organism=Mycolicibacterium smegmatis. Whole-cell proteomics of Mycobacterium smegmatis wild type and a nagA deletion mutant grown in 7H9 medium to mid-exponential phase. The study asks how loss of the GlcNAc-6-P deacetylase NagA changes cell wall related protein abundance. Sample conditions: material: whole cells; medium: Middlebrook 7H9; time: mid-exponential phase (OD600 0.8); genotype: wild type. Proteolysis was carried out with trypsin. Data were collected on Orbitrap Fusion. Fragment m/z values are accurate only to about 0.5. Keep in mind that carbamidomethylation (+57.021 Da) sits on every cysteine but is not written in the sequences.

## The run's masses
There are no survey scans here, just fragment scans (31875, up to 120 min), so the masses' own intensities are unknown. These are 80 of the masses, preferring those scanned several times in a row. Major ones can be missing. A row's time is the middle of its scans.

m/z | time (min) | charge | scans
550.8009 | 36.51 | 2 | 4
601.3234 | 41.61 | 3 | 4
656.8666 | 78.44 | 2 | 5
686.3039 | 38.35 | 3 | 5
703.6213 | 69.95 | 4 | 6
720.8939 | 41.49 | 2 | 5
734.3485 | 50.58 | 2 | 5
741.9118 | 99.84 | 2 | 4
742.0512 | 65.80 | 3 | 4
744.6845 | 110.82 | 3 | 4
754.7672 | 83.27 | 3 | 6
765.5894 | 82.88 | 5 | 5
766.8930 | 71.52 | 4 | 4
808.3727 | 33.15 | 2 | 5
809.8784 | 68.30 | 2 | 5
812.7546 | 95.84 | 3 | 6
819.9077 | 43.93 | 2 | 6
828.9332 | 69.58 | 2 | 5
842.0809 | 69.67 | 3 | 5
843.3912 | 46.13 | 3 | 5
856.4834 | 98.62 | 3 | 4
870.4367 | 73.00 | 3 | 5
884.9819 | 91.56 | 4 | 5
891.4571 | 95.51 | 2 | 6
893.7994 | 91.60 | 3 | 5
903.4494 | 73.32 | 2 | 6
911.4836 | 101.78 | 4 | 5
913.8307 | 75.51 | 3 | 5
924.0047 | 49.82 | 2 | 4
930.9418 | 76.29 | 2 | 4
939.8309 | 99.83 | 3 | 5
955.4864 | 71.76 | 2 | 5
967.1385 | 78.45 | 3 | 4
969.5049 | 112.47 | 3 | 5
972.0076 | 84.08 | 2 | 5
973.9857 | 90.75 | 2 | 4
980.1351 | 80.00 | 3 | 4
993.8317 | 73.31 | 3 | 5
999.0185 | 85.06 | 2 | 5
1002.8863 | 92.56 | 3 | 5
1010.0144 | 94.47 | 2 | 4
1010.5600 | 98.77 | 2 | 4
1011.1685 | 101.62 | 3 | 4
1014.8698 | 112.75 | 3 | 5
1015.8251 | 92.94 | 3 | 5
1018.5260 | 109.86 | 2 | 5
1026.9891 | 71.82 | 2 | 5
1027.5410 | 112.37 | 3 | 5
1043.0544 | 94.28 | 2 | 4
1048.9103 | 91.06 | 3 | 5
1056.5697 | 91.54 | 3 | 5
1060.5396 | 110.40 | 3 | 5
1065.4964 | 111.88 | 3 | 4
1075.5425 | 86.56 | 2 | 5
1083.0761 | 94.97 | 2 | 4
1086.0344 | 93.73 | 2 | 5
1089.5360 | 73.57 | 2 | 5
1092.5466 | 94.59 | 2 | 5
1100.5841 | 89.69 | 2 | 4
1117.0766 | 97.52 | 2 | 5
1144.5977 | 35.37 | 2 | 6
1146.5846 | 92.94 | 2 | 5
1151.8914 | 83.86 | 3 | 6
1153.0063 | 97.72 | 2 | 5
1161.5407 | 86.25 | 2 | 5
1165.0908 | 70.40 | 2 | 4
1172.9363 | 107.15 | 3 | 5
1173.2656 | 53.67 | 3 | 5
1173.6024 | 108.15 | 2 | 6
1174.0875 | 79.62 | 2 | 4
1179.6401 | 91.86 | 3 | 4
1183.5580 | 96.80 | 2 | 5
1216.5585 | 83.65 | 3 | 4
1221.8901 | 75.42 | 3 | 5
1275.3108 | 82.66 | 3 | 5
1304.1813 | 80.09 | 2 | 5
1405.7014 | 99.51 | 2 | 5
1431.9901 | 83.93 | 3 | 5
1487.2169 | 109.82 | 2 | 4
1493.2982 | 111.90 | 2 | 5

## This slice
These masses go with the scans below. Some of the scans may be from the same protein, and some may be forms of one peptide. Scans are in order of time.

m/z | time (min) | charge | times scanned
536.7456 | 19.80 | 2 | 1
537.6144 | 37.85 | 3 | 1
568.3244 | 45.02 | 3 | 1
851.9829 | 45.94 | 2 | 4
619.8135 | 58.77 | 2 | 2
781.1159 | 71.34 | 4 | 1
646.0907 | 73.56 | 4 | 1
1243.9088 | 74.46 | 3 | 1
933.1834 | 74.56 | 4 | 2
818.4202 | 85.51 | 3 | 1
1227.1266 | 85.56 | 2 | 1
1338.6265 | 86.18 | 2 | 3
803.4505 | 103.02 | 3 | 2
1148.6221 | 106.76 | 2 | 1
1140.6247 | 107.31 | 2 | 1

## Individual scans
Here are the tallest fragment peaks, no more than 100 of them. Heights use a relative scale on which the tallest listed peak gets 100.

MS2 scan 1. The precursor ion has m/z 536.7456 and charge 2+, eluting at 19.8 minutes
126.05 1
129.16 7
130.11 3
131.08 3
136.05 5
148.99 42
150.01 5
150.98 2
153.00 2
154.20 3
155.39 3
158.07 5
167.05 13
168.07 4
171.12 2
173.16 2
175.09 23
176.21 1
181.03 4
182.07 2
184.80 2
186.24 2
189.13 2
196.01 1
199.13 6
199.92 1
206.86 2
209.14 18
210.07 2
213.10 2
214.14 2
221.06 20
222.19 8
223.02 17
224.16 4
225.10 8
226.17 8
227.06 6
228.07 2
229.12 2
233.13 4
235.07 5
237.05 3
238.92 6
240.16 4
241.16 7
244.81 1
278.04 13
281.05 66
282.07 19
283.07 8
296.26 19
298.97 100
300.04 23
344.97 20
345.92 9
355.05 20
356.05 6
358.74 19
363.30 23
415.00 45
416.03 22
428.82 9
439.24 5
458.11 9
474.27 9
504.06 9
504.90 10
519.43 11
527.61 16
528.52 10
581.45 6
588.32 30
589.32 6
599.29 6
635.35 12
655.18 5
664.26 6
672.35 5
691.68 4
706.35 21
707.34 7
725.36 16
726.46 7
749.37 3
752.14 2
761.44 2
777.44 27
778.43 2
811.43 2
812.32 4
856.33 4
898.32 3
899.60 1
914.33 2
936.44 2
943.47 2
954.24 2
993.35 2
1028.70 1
Peptide call: ESMHNAVER
Estimated probability: 99%
Could also be: none in contention
From: 3-hydroxyacyl-CoA dehydrogenase (MSMEG_5720, A0R465)
Assigned peaks: 588.32: y5 | 175.09: y1 | 363.30: y6++ | 725.36: y6 | 527.61: p-H2O++ | 428.82: y7++ | 474.27: y4 | 726.46: y6 M+1 | 599.29: b5 | 199.13: b2-H2O | 589.32: y5 M+1 | 158.07: y1-NH3 | 856.33: y7 | 898.32: b8

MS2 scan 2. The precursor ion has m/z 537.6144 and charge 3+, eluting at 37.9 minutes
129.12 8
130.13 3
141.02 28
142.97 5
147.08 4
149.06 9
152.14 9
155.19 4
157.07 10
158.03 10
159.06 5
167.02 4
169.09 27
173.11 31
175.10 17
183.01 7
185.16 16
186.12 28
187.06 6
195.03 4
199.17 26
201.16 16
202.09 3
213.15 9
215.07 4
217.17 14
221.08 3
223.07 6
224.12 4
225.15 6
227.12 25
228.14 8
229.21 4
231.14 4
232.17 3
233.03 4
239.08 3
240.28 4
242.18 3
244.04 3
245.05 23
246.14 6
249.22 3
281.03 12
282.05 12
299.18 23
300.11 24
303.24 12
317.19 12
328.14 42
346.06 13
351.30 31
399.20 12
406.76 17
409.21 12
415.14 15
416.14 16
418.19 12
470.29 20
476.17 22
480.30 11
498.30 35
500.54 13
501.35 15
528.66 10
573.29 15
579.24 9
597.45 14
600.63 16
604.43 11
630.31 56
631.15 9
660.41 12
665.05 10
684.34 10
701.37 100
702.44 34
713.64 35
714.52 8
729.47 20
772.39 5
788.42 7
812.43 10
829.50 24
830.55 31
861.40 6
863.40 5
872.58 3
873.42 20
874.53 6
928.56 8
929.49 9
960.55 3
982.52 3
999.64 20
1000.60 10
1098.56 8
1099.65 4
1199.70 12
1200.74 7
Peptide call: ANPETVAVQPWDRK
Estimated probability: 99%
Could also be: none in contention
From: 3-hydroxyacyl-CoA dehydrogenase (MSMEG_5720, A0R465)
Assigned peaks: 701.37: y5 | 713.64: y12++ | 702.44: y5 M+1 | 351.30: y5++ | 186.12: b2 | 169.09: b2-NH3 | 829.50: y6 | 476.17: y12+++ | 999.64: y8 | 600.63: y10++ | 597.45: b11++ | 500.54: y8++ | 418.19: y3 | 1199.70: y10 | 303.24: y2 | 604.43: y4 | 665.05: y11++ | 158.03: a2 | 1000.60: y8 M+1 | 812.43: y6-NH3 | 684.34: y5-NH3 | 152.14: y2++ | 1098.56: y9 | 129.12: y1-H2O | 928.56: y7 | 1200.74: y10 M+1 | 1099.65: y9 M+1 | 147.08: y1

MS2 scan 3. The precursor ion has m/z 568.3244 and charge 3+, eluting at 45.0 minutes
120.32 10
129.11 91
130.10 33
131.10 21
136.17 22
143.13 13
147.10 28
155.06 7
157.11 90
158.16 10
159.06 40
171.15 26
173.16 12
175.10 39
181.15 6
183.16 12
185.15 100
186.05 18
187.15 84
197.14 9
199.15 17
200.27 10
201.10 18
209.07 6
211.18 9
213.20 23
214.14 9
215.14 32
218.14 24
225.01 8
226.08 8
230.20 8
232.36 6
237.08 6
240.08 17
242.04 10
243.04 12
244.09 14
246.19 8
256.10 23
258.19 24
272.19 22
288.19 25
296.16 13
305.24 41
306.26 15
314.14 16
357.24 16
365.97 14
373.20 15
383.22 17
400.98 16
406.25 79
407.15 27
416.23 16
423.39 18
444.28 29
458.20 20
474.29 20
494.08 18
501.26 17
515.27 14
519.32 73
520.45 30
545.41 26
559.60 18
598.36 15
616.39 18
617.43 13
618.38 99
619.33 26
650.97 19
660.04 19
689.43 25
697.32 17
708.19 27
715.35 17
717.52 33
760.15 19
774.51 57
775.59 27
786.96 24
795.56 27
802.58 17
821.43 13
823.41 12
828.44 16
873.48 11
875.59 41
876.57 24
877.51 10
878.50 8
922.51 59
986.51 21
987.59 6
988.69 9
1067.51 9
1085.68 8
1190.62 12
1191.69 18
Peptide call: LAAEKDSITGVVITSAK
Estimated probability: 99%
Could also be: none in contention
From: 3-hydroxyacyl-CoA dehydrogenase (MSMEG_5720, A0R465)
Assigned peaks: 185.15: b2 | 618.38: y6 | 129.11: y1-H2O | 157.11: a2 | 406.25: y4 | 519.32: y5 | 774.51: y8 | 875.59: y9 | 305.24: y3 | 717.52: y7 | 520.45: y5 M+1 | 147.10: y1 | 407.15: y4 M+1 | 775.59: y8 M+1 | 795.56: y16++ | 619.33: y6 M+1 | 288.19: y3-NH3 | 218.14: y2 | 876.57: y9 M+1 | 256.10: b3 | 986.51: b10 | 760.15: y15++ | 660.04: y13++ | 494.08: b10++ | 201.10: y2-NH3 | 715.35: b7 | 828.44: b8 | 357.24: a4 | 1190.62: y12 | 988.69: y10 | 1085.68: b11 | 987.59: b10 M+1

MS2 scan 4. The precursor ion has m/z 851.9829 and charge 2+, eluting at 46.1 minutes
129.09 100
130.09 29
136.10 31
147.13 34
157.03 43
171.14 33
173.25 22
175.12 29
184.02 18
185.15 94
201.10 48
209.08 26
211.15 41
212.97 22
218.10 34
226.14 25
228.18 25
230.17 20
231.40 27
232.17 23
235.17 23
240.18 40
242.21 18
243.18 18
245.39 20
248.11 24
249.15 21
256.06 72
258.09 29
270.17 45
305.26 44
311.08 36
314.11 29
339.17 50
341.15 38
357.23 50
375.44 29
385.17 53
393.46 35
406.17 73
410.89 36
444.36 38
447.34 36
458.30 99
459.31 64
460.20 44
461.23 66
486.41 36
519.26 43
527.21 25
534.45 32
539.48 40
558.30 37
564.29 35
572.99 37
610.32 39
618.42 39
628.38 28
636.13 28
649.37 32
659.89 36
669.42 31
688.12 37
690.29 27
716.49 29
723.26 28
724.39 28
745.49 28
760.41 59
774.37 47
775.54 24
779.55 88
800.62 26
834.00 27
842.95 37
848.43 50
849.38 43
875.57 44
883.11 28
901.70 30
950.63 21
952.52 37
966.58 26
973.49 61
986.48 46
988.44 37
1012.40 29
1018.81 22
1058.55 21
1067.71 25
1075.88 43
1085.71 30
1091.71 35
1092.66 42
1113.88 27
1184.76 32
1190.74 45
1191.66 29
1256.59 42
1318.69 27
Same neutral mass as scan 3, at another charge. Recurring here: scan 3's y4, y5, y6, y8, y9, y10, y12 and y13++.
Peptide call: LAAEKDSITGVVITSAK
Estimated probability: 99%
Could also be: none in contention
From: 3-hydroxyacyl-CoA dehydrogenase (MSMEG_5720, A0R465)
Assigned peaks: 129.09: y1-H2O | 185.15: b2 | 406.17: y4 | 256.06: b3 | 385.17: b4 | 774.37: y8 | 986.48: b10 | 1190.74: y12 | 875.57: y9 | 305.26: y3 | 519.26: y5 | 157.03: a2 | 610.32: b6-H2O | 618.42: y6 | 988.44: y10 | 842.95: p-H2O++ | 659.89: y13++ | 218.10: y2 | 147.13: y1 | 1184.76: b12 | 1085.71: b11 | 1191.66: y12 M+1 | 628.38: b6 | 1318.69: y13 | 228.18: a3 | 775.54: y8 M+1 | 1058.55: y11-NH3

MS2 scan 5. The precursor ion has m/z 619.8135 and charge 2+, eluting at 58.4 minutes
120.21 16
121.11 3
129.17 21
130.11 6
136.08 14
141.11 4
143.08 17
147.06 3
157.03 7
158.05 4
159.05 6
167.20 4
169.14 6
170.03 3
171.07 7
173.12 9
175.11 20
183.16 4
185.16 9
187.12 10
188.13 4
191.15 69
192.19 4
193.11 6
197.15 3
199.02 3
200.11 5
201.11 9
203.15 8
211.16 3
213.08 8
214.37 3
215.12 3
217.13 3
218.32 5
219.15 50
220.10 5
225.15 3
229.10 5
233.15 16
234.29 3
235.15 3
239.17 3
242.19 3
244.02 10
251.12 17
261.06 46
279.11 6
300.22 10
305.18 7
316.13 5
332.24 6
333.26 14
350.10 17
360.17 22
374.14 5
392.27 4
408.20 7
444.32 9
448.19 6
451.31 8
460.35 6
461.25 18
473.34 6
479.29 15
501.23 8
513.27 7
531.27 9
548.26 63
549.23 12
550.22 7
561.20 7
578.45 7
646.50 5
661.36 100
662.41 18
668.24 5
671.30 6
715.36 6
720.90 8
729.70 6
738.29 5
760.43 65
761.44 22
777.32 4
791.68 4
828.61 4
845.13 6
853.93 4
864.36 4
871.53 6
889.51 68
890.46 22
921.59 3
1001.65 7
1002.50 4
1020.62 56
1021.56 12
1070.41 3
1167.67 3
Peptide call: AFMEVLSQGTR
Estimated probability: 99%
Could also be: none in contention
From: 3-hydroxyacyl-CoA dehydrogenase (MSMEG_5720, A0R465)
Assigned peaks: 661.36: y6 | 191.15: a2 | 889.51: y8 | 760.43: y7 | 548.26: y5 | 1020.62: y9 | 219.15: b2 | 761.44: y7 M+1 | 890.46: y8 M+1 | 175.11: y1 | 461.25: y4 | 662.41: y6 M+1 | 350.10: b3 | 120.21: F immonium | 479.29: b4 | 333.26: y3 | 1021.56: y9 M+1 | 549.23: y5 M+1 | 201.11: b2-H2O | 531.27: y5-NH3 | 332.24: b3-H2O | 871.53: y8-H2O | 316.13: y3-NH3 | 1167.67: y10

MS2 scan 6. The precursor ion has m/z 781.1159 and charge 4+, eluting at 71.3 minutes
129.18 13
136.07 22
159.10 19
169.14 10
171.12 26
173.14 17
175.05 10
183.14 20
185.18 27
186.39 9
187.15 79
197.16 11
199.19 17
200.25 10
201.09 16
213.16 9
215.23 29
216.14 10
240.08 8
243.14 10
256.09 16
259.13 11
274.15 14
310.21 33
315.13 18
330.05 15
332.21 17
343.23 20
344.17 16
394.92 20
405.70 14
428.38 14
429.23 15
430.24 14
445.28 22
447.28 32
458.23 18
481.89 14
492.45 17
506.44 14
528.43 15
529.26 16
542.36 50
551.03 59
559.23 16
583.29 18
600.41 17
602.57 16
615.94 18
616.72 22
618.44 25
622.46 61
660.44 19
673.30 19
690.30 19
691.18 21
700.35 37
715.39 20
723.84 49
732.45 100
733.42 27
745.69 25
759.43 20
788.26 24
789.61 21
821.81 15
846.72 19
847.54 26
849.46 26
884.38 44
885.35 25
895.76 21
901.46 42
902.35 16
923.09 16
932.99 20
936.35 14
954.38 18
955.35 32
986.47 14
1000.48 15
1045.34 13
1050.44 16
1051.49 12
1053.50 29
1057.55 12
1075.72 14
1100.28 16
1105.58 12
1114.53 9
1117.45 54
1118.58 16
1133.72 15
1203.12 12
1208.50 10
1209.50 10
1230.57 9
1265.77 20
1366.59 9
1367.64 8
Peptide call: WDKDADGIVTLTLDDPTGSANVM[Oxidation]NEHYK
Estimated probability: 99%
Could also be: none in contention
From: 3-hydroxyacyl-CoA dehydrogenase (MSMEG_5720, A0R465)
Assigned peaks: 732.45: y13++ | 884.38: b8-NH3 | 901.46: b8 | 310.21: y2 | 447.28: y3 | 847.54: y15++ | 885.35: b8-NH3 M+1 | 136.07: Y immonium | 394.92: b7++ | 159.10: W immonium | 690.30: y5 | 673.30: y5-NH3 | 954.38: y17++ | 1050.44: y8 | 902.35: b8 M+1 | 429.23: y3-H2O | 1000.48: b9 | 274.15: a2 | 936.35: y7 | 129.18: y1-H2O | 1051.49: y8 M+1 | 1208.50: y10 | 1366.59: y12 | 1367.64: y12 M+1

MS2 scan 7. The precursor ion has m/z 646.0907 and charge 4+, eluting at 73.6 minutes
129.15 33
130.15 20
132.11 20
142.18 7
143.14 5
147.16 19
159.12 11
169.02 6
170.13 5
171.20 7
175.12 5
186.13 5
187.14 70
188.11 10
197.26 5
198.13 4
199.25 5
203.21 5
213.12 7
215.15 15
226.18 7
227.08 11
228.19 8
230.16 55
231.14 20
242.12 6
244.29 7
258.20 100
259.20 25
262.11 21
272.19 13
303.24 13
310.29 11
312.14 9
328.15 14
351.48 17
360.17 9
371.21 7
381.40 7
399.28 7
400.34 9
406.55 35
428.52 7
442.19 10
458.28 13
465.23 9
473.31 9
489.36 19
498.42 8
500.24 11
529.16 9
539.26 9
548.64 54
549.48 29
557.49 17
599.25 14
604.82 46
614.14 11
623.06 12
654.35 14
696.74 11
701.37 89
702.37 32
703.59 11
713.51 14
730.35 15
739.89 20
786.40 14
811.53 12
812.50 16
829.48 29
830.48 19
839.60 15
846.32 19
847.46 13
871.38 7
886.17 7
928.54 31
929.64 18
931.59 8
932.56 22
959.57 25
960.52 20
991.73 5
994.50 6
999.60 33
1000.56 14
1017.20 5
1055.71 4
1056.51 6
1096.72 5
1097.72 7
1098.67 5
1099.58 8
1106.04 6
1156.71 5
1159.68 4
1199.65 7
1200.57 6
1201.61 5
Relative to scan 2, the neutral mass is about 970.51 Da heavier. Recurring here: scan 2's y2, y5, y5++, y6, y7, y8, y10 and y12++. Shifted by that mass: scan 2's b2 to 1156.71 (b10 here).
Peptide call: AWITEELKANPETVAVQPWDRK
Estimated probability: 99%
Could also be: none in contention
From: 3-hydroxyacyl-CoA dehydrogenase (MSMEG_5720, A0R465)
Assigned peaks: 258.20: b2 | 701.37: y5 | 230.16: a2 | 999.60: y8 | 129.15: y1-H2O | 702.37: y5 M+1 | 928.54: y7 | 829.48: y6 | 147.16: y1 | 830.48: y6 M+1 | 929.64: y7 M+1 | 351.48: y5++ | 812.50: b21+++ or y6-NH3 | 730.35: b6 | 1000.56: y8 M+1 | 713.51: y12++ | 303.24: y2 | 159.12: W immonium | 371.21: b3 | 1199.65: y10 | 1200.57: y10 M+1 | 1106.04: y19++ | 1156.71: b10 | 1055.71: y18++

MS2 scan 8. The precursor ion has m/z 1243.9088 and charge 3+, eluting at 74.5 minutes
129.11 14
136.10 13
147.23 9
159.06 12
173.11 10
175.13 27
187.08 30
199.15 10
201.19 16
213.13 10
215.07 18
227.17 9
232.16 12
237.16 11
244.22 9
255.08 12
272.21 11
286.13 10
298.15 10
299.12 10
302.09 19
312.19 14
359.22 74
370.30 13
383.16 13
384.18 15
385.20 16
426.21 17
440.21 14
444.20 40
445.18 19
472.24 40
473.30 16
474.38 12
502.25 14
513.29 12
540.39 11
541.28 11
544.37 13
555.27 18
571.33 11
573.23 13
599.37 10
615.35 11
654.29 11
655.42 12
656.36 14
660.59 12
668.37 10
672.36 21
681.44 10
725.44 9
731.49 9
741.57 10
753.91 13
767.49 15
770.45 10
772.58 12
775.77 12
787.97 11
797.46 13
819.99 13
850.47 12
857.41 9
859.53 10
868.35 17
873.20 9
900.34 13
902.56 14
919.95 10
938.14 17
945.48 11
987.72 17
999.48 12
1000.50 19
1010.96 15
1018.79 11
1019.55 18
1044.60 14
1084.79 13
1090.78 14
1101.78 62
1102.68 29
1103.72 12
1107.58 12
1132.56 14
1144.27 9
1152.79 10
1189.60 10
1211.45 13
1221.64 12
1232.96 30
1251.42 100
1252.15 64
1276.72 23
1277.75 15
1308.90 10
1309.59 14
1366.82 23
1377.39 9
Peptide call: DADGIVTLTLDDPTGSANVMNEHYKESMHNAVER
Estimated probability: 90%
Could also be: none in contention
From: 3-hydroxyacyl-CoA dehydrogenase (MSMEG_5720, A0R465)
Assigned peaks: 1251.42: y22++ | 359.22: b4 | 444.20: a5 or b9++ | 472.24: b5 | 187.08: b2 | 175.13: y1 | 672.36: b7 | 302.09: b3 | 473.30: b5 M+1 | 385.20: y3-H2O | 1044.60: y17++ | 136.10: Y immonium | 159.06: a2 | 999.48: b10 | 571.33: b6 | 654.29: b7-H2O | 286.13: y2-H2O or b6++ | 725.44: y6

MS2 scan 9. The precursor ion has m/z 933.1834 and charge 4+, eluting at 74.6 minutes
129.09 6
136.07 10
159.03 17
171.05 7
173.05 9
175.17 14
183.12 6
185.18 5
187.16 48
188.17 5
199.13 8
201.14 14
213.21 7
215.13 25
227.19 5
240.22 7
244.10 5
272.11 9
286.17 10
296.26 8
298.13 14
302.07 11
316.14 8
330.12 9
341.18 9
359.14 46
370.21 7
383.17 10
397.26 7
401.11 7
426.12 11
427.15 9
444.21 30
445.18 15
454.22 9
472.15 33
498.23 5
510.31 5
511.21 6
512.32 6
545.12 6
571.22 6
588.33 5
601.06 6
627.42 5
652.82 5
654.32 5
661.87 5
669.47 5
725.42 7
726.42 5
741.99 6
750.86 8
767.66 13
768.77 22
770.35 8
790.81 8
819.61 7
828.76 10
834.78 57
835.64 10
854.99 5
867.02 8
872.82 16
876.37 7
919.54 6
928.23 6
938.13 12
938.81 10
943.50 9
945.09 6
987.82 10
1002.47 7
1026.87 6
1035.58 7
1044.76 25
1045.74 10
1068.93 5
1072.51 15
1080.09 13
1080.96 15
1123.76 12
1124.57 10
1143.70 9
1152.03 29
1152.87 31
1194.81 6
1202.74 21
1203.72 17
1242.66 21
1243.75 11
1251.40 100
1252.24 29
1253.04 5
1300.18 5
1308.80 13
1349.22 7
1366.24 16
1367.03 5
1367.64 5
Same neutral mass as scan 8, at another charge and at about the same time. Shared peaks include scan 8's b2, b3, b4, b5, y1, y6, y17++ and y22++.
Peptide call: DADGIVTLTLDDPTGSANVMNEHYKESMHNAVER
Estimated probability: 99%
Could also be: none in contention
From: 3-hydroxyacyl-CoA dehydrogenase (MSMEG_5720, A0R465)
Assigned peaks: 1251.40: y22++ | 834.78: y22+++ | 187.16: b2 | 359.14: b4 | 472.15: b5 | 1152.03: y20++ | 1044.76: y17++ | 1202.74: y21++ | 159.03: a2 | 872.82: y23+++ or y14++ | 1366.24: y24++ | 1072.51: y9 | 175.17: y1 | 1308.80: y23++ | 1080.09: y18++ | 938.13: y15++ | 1123.76: y19++ | 302.07: b3 | 286.17: y2-H2O or b6++ | 136.07: Y immonium | 943.50: y8 | 341.18: b4-H2O | 454.22: b5-H2O | 750.86: y12++ | 725.42: y6 | 919.54: b19-H2O++ | 654.32: b7-H2O | 588.33: y5

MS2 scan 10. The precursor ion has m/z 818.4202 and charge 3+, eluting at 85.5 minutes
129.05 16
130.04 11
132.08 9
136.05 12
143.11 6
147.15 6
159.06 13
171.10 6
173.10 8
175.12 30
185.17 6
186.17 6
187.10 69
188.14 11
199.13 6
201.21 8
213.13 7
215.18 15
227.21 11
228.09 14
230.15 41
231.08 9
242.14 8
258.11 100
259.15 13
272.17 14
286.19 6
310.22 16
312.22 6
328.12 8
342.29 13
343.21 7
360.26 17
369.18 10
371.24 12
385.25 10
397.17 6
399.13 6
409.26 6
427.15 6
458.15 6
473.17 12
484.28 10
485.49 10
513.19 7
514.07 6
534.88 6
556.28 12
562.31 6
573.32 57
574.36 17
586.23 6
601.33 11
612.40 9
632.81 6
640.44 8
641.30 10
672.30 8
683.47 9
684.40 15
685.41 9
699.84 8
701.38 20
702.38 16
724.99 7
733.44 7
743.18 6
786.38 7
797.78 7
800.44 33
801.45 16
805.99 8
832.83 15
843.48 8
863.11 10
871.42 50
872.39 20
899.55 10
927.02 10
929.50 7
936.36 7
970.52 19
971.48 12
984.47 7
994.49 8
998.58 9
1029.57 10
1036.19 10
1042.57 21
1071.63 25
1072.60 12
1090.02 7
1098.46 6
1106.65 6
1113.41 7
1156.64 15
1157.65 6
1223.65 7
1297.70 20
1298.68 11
Against scan 7, the neutral mass is about 128.09 Da lighter. Recurring here: scan 7's b2, b3 and b10. Moved by the same mass: that scan's y2 to 175.12 (y1 here), y5 to 573.32 (y4 here), y6 to 701.38 (y5 here), y7 to 800.44 (y6 here), y8 to 871.42 (y7 here).
Peptide call: AWITEELKANPETVAVQPWDR
Estimated probability: 99%
Could also be: none in contention
From: 3-hydroxyacyl-CoA dehydrogenase (MSMEG_5720, A0R465)
Assigned peaks: 258.11: b2 | 573.32: y4 | 871.42: y7 | 230.15: a2 | 800.44: y6 | 175.12: y1 | 1071.63: y9 | 1042.57: b9 | 872.39: y7 M+1 | 701.38: y5 | 1297.70: y11 | 970.52: y8 | 574.36: y4 M+1 | 801.45: y6 M+1 | 1156.64: b10 | 272.17: y2-H2O | 159.06: W immonium | 1072.60: y9 M+1 | 556.28: y4-NH3 | 371.24: b3 | 1298.68: y11 M+1 | 601.33: b5 | 927.02: y16++ | 843.48: b7 | 805.99: y14++ | 640.44: y11-H2O++ | 458.15: y3-H2O | 1157.65: b10 M+1

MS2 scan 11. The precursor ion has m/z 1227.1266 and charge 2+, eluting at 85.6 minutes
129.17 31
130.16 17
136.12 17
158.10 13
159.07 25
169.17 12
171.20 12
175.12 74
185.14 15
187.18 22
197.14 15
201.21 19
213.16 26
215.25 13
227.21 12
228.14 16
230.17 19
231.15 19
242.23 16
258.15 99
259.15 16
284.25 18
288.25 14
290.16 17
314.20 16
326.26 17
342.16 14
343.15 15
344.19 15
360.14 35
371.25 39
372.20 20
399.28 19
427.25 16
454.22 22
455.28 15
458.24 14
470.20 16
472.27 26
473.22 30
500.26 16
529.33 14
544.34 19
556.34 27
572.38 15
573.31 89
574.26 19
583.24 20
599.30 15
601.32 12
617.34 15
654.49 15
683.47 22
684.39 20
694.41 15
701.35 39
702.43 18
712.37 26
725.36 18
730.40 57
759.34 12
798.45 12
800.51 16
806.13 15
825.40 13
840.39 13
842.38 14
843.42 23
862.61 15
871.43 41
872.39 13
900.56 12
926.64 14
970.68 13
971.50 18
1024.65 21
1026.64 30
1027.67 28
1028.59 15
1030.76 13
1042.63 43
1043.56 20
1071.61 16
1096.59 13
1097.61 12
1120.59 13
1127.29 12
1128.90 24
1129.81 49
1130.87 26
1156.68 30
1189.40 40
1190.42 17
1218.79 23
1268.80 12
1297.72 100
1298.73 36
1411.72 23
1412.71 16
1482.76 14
The same neutral mass as scan 10, in a different charge state and at about the same time. The peaks in common include scan 10's y4, y5, y6, y7, y8, y9, y11 and y14++.
Peptide call: AWITEELKANPETVAVQPWDR
Estimated probability: 99%
Could also be: none in contention
From: 3-hydroxyacyl-CoA dehydrogenase (MSMEG_5720, A0R465)
Assigned peaks: 1297.72: y11 | 258.15: b2 | 573.31: y4 | 175.12: y1 | 730.40: b6 | 1042.63: b9 | 871.43: y7 | 371.25: b3 | 701.35: y5 | 1298.73: y11 M+1 | 1156.68: b10 | 472.27: b4 | 712.37: b6-H2O | 159.07: W immonium | 1411.72: y12 | 843.42: b7 | 454.22: b4-H2O | 1024.65: b9-H2O | 583.24: b5-H2O | 1043.56: b9 M+1 | 574.26: y4 M+1 | 230.17: a2 | 971.50: b8 | 702.43: y5 M+1 | 290.16: y2 | 1071.61: y9 | 800.51: y6 | 1412.71: y12 M+1 | 806.13: y14++ | 862.61: y15++ | 343.15: a3 | 458.24: y3-H2O | 1482.76: y13 | 158.10: y1-NH3 | 970.68: y8 | 825.40: b7-H2O | 872.39: y7 M+1 | 601.32: b5

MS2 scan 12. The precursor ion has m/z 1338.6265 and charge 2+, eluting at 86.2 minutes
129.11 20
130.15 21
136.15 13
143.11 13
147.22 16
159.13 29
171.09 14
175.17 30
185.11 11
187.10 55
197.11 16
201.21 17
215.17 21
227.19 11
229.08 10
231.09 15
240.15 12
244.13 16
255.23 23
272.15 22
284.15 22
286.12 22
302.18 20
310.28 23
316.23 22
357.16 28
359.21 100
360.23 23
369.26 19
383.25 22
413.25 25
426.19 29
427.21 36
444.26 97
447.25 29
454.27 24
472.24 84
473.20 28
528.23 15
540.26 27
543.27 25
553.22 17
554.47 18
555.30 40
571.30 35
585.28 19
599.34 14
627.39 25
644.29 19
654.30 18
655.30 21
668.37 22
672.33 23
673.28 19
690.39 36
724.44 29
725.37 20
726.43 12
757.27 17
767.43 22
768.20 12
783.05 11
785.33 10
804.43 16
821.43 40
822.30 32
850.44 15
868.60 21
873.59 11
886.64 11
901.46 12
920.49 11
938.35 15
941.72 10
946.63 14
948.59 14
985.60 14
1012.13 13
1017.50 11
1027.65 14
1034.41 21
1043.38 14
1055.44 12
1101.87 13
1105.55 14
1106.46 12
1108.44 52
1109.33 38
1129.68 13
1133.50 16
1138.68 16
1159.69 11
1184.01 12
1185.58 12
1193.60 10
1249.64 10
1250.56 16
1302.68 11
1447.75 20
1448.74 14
Relative to scan 9, this peptide measures about 1053.47 Da lighter. Shared peaks include scan 9's b2, b3, b4 and b5. Moved by the same mass, divided by the ion's charge: scan 9's y22++ to 724.44 (y13++ here).
Peptide call: DADGIVTLTLDDPTGSANVMNEHYK
Estimated probability: 99%
Could also be: none in contention
From: 3-hydroxyacyl-CoA dehydrogenase (MSMEG_5720, A0R465)
Assigned peaks: 359.21: b4 | 444.26: a5 | 472.24: b5 | 187.10: b2 | 821.43: y6 | 690.39: y5 | 571.30: b6 | 447.25: y3 | 159.13: a2 | 724.44: y13++ | 473.20: b5 M+1 | 543.27: a6 | 454.27: b5-H2O | 310.28: y2 | 672.33: b7 | 360.23: b4 M+1 | 284.15: b3-H2O | 767.43: b8-H2O | 1034.41: y8 | 130.15: y1-NH3 | 1447.75: y13 | 302.18: b3 | 129.11: y1-H2O | 644.29: a7 | 654.30: b7-H2O | 553.22: b6-H2O | 804.43: y6-NH3 | 147.22: y1 | 1448.74: y13 M+1 | 1105.55: y9 | 946.63: y17++ | 136.15: Y immonium | 1106.46: y9 M+1 | 920.49: y7 | 1159.69: y21++ | 1017.50: y8-NH3 | 886.64: b9 | 785.33: b8 | 1249.64: y11

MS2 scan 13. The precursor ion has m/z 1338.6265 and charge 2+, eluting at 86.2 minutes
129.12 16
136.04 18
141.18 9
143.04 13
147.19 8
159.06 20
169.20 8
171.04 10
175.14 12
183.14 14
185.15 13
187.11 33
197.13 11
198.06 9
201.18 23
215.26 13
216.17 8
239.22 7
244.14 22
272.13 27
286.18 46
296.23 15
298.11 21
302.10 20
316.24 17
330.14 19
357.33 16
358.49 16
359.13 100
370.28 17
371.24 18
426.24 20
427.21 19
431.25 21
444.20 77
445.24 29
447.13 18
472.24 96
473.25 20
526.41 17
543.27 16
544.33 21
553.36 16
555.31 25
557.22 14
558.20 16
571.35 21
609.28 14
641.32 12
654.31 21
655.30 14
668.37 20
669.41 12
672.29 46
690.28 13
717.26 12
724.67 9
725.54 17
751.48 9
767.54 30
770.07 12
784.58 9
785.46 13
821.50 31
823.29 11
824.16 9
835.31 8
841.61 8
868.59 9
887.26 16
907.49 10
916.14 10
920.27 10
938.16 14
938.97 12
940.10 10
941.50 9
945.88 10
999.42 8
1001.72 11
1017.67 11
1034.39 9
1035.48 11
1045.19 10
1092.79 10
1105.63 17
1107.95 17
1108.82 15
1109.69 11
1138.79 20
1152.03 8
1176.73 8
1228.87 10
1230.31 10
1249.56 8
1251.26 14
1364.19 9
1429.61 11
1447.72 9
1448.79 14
The same precursor as scan 12 and at about the same time. Shared peaks include scan 12's y1, y3, y5, y6, y8, y9, y11 and y13.
Peptide call: DADGIVTLTLDDPTGSANVMNEHYK
Estimated probability: 99%
Could also be: none in contention
From: 3-hydroxyacyl-CoA dehydrogenase (MSMEG_5720, A0R465)
Assigned peaks: 359.13: b4 | 472.24: b5 | 444.20: a5 | 672.29: b7 | 187.11: b2 | 821.50: y6 | 767.54: b8-H2O | 571.35: b6 | 654.31: b7-H2O | 159.06: a2 | 302.10: b3 | 473.25: b5 M+1 | 136.04: Y immonium | 447.13: y3 | 1105.63: y9 | 553.36: b6-H2O | 129.12: y1-H2O | 543.27: a6 | 690.28: y5 | 785.46: b8 | 1034.39: y8 | 1447.72: y13 | 147.19: y1 | 1249.56: y11

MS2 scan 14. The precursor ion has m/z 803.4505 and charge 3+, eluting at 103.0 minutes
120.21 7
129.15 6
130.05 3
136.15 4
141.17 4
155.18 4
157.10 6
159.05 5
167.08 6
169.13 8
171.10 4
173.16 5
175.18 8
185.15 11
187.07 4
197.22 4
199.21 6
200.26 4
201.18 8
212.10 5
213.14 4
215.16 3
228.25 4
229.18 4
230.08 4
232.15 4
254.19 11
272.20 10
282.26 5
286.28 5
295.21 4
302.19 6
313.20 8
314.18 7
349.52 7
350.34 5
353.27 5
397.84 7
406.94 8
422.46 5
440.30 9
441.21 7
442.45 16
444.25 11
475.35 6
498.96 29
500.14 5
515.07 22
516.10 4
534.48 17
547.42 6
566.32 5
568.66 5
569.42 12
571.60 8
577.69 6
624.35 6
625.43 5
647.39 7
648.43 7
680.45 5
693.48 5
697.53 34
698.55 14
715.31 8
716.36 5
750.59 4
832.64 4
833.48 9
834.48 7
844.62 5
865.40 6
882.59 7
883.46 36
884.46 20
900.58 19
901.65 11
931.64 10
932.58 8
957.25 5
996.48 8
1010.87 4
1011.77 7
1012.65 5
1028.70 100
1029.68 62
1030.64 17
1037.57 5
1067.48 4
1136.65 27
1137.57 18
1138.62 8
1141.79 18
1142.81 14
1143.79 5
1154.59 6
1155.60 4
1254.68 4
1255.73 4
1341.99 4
Peptide call: MPGGTPSSPALASILPSFPALLRK
Estimated probability: 98%
Could also be: none in contention
From: 3-hydroxyacyl-CoA dehydrogenase (MSMEG_5720, A0R465)
Assigned peaks: 1028.70: y9 | 1029.68: y9 M+1 | 883.46: b10 | 697.53: y6 | 498.96: b11++ | 1136.65: b13-H2O | 515.07: y9++ | 884.46: b10 M+1 | 1137.57: b13-H2O M+1 | 1141.79: y10 | 534.48: b12++ | 698.55: y6 M+1 | 1142.81: y10 M+1 | 444.25: b5 | 931.64: y8 | 715.31: b8 | 571.60: y10++ | 201.18: a2 | 996.48: b11 | 120.21: F immonium | 865.40: b10-H2O | 129.15: y1-H2O | 1154.59: b13 | 844.62: y7 | 716.36: b8 M+1 | 1155.60: b13 M+1 | 1067.48: b12 | 229.18: b2 | 1341.99: y12

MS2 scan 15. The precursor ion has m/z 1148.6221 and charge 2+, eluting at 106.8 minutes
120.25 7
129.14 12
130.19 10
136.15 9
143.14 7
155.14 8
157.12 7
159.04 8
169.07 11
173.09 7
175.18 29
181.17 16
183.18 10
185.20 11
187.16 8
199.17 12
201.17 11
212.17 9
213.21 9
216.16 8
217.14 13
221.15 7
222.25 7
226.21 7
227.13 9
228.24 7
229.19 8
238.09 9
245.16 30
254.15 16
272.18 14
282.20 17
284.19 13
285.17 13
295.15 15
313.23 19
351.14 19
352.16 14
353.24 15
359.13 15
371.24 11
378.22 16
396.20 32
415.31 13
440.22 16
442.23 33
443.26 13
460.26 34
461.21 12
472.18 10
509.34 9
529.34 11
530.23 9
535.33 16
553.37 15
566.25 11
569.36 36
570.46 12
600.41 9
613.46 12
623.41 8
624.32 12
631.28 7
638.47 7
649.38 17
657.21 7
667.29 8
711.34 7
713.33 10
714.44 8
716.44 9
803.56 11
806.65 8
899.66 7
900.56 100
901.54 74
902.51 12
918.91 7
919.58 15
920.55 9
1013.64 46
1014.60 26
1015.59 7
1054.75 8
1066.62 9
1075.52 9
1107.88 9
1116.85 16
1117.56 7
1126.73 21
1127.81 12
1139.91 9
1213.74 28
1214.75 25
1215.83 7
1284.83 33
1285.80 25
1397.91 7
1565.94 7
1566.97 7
Peptide call: M[Oxidation]PGGTPSSPALASILPSFPALLR
Estimated probability: 99%
Could also be: none in contention
From: 3-hydroxyacyl-CoA dehydrogenase (MSMEG_5720, A0R465)
Assigned peaks: 900.56: y8 | 901.54: y8 M+1 | 1013.64: y9 | 569.36: y5 | 460.26: b5 | 442.23: b5-H2O | 1284.83: y12 | 245.16: b2 | 175.18: y1 | 1213.74: y11 | 1014.60: y9 M+1 | 1285.80: y12 M+1 | 1214.75: y11 M+1 | 1126.73: y10 | 359.13: b4 | 443.26: b5-H2O M+1 | 284.19: b3-H2O | 217.14: a2 | 1127.81: y10 M+1 | 461.21: b5 M+1 | 570.46: y5 M+1 | 529.34: a6 | 803.56: y7 | 713.33: b8-H2O | 1139.91: p-H2O++ | 716.44: y6 | 227.13: b2-H2O | 1565.94: y15 | 157.12: y1-H2O | 1397.91: y13 | 1566.97: y15 M+1

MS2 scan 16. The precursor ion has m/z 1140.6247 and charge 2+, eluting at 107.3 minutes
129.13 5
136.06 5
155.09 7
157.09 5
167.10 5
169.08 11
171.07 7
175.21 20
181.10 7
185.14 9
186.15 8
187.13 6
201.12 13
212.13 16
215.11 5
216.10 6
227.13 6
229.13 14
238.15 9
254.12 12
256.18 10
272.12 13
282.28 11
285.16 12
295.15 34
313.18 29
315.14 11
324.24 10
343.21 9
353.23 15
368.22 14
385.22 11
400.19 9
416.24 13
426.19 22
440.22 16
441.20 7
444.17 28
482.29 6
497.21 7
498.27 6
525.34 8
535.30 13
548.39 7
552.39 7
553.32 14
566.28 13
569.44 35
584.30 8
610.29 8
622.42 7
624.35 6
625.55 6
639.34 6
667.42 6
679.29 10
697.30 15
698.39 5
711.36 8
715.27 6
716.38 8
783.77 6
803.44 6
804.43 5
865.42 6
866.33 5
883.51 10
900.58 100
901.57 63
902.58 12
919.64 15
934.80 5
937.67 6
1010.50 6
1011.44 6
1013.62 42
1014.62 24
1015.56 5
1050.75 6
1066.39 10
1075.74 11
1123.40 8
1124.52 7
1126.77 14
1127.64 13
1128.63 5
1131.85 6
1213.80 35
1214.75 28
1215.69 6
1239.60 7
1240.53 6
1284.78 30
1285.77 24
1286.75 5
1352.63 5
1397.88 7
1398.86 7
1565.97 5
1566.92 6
Against scan 15, the neutral mass is about 15.99 Da lighter. Shared peaks include that scan's y7, y8, y9, y10, y11, y12, y13 and y15. Shifted by that mass: scan 15's b2 to 229.13, b4 to 343.21, b5 to 444.17.
Peptide call: MPGGTPSSPALASILPSFPALLR
Estimated probability: 99%
Could also be: none in contention
From: 3-hydroxyacyl-CoA dehydrogenase (MSMEG_5720, A0R465)
Assigned peaks: 900.58: y8 | 901.57: y8 M+1 | 1013.62: y9 | 1213.80: y11 | 569.44: y5 | 1284.78: y12 | 1214.75: y11 M+1 | 444.17: b5 | 1285.77: y12 M+1 | 1014.62: y9 M+1 | 426.19: b5-H2O | 175.21: y1 | 212.13: b2-NH3 | 697.30: b8-H2O | 229.13: b2 | 1126.77: y10 | 416.24: a5 | 201.12: a2 | 315.14: a4 | 883.51: b10 or y8-NH3 | 1066.39: y22-H2O++ | 343.21: b4 | 610.29: b7-H2O | 716.38: y6 | 552.39: y5-NH3 | 1398.86: y13 M+1 | 1397.88: y13 | 803.44: y7 | 865.42: b10-H2O | 715.27: b8 | 1131.85: p-H2O++ | 157.09: y1-H2O | 1565.97: y15

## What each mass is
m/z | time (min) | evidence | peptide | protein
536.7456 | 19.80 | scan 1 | ESMHNAVER | 3-hydroxyacyl-CoA dehydrogenase (A0R465)
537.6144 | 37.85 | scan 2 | ANPETVAVQPWDRK | 3-hydroxyacyl-CoA dehydrogenase (A0R465)
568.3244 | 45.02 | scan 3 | LAAEKDSITGVVITSAK | 3-hydroxyacyl-CoA dehydrogenase (A0R465)
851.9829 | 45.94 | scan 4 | LAAEKDSITGVVITSAK | 3-hydroxyacyl-CoA dehydrogenase (A0R465)
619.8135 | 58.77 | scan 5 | AFMEVLSQGTR | 3-hydroxyacyl-CoA dehydrogenase (A0R465)
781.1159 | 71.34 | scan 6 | WDKDADGIVTLTLDDPTGSANVM[Oxidation]NEHYK | 3-hydroxyacyl-CoA dehydrogenase (A0R465)
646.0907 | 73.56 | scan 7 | AWITEELKANPETVAVQPWDRK | 3-hydroxyacyl-CoA dehydrogenase (A0R465)
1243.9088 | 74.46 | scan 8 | DADGIVTLTLDDPTGSANVMNEHYKESMHNAVER | 3-hydroxyacyl-CoA dehydrogenase (A0R465)
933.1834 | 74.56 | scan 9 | DADGIVTLTLDDPTGSANVMNEHYKESMHNAVER | 3-hydroxyacyl-CoA dehydrogenase (A0R465)
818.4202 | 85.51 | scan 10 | AWITEELKANPETVAVQPWDR | 3-hydroxyacyl-CoA dehydrogenase (A0R465)
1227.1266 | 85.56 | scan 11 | AWITEELKANPETVAVQPWDR | 3-hydroxyacyl-CoA dehydrogenase (A0R465)
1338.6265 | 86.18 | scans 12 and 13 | DADGIVTLTLDDPTGSANVMNEHYK | 3-hydroxyacyl-CoA dehydrogenase (A0R465)
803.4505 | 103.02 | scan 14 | MPGGTPSSPALASILPSFPALLRK | 3-hydroxyacyl-CoA dehydrogenase (A0R465)
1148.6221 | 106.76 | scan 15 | M[Oxidation]PGGTPSSPALASILPSFPALLR | 3-hydroxyacyl-CoA dehydrogenase (A0R465)
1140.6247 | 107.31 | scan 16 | MPGGTPSSPALASILPSFPALLR | 3-hydroxyacyl-CoA dehydrogenase (A0R465)

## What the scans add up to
- Scans 1, 2, 3, 4, 5, 6, 7, 8, 9, 10, 11, 12, 13, 14, 15 and 16: 11 peptides of 3-hydroxyacyl-CoA dehydrogenase (MSMEG_5720, A0R465). These scans cover residues 8-61, 165-175, 203-224 and 228-251 of its 720 residues.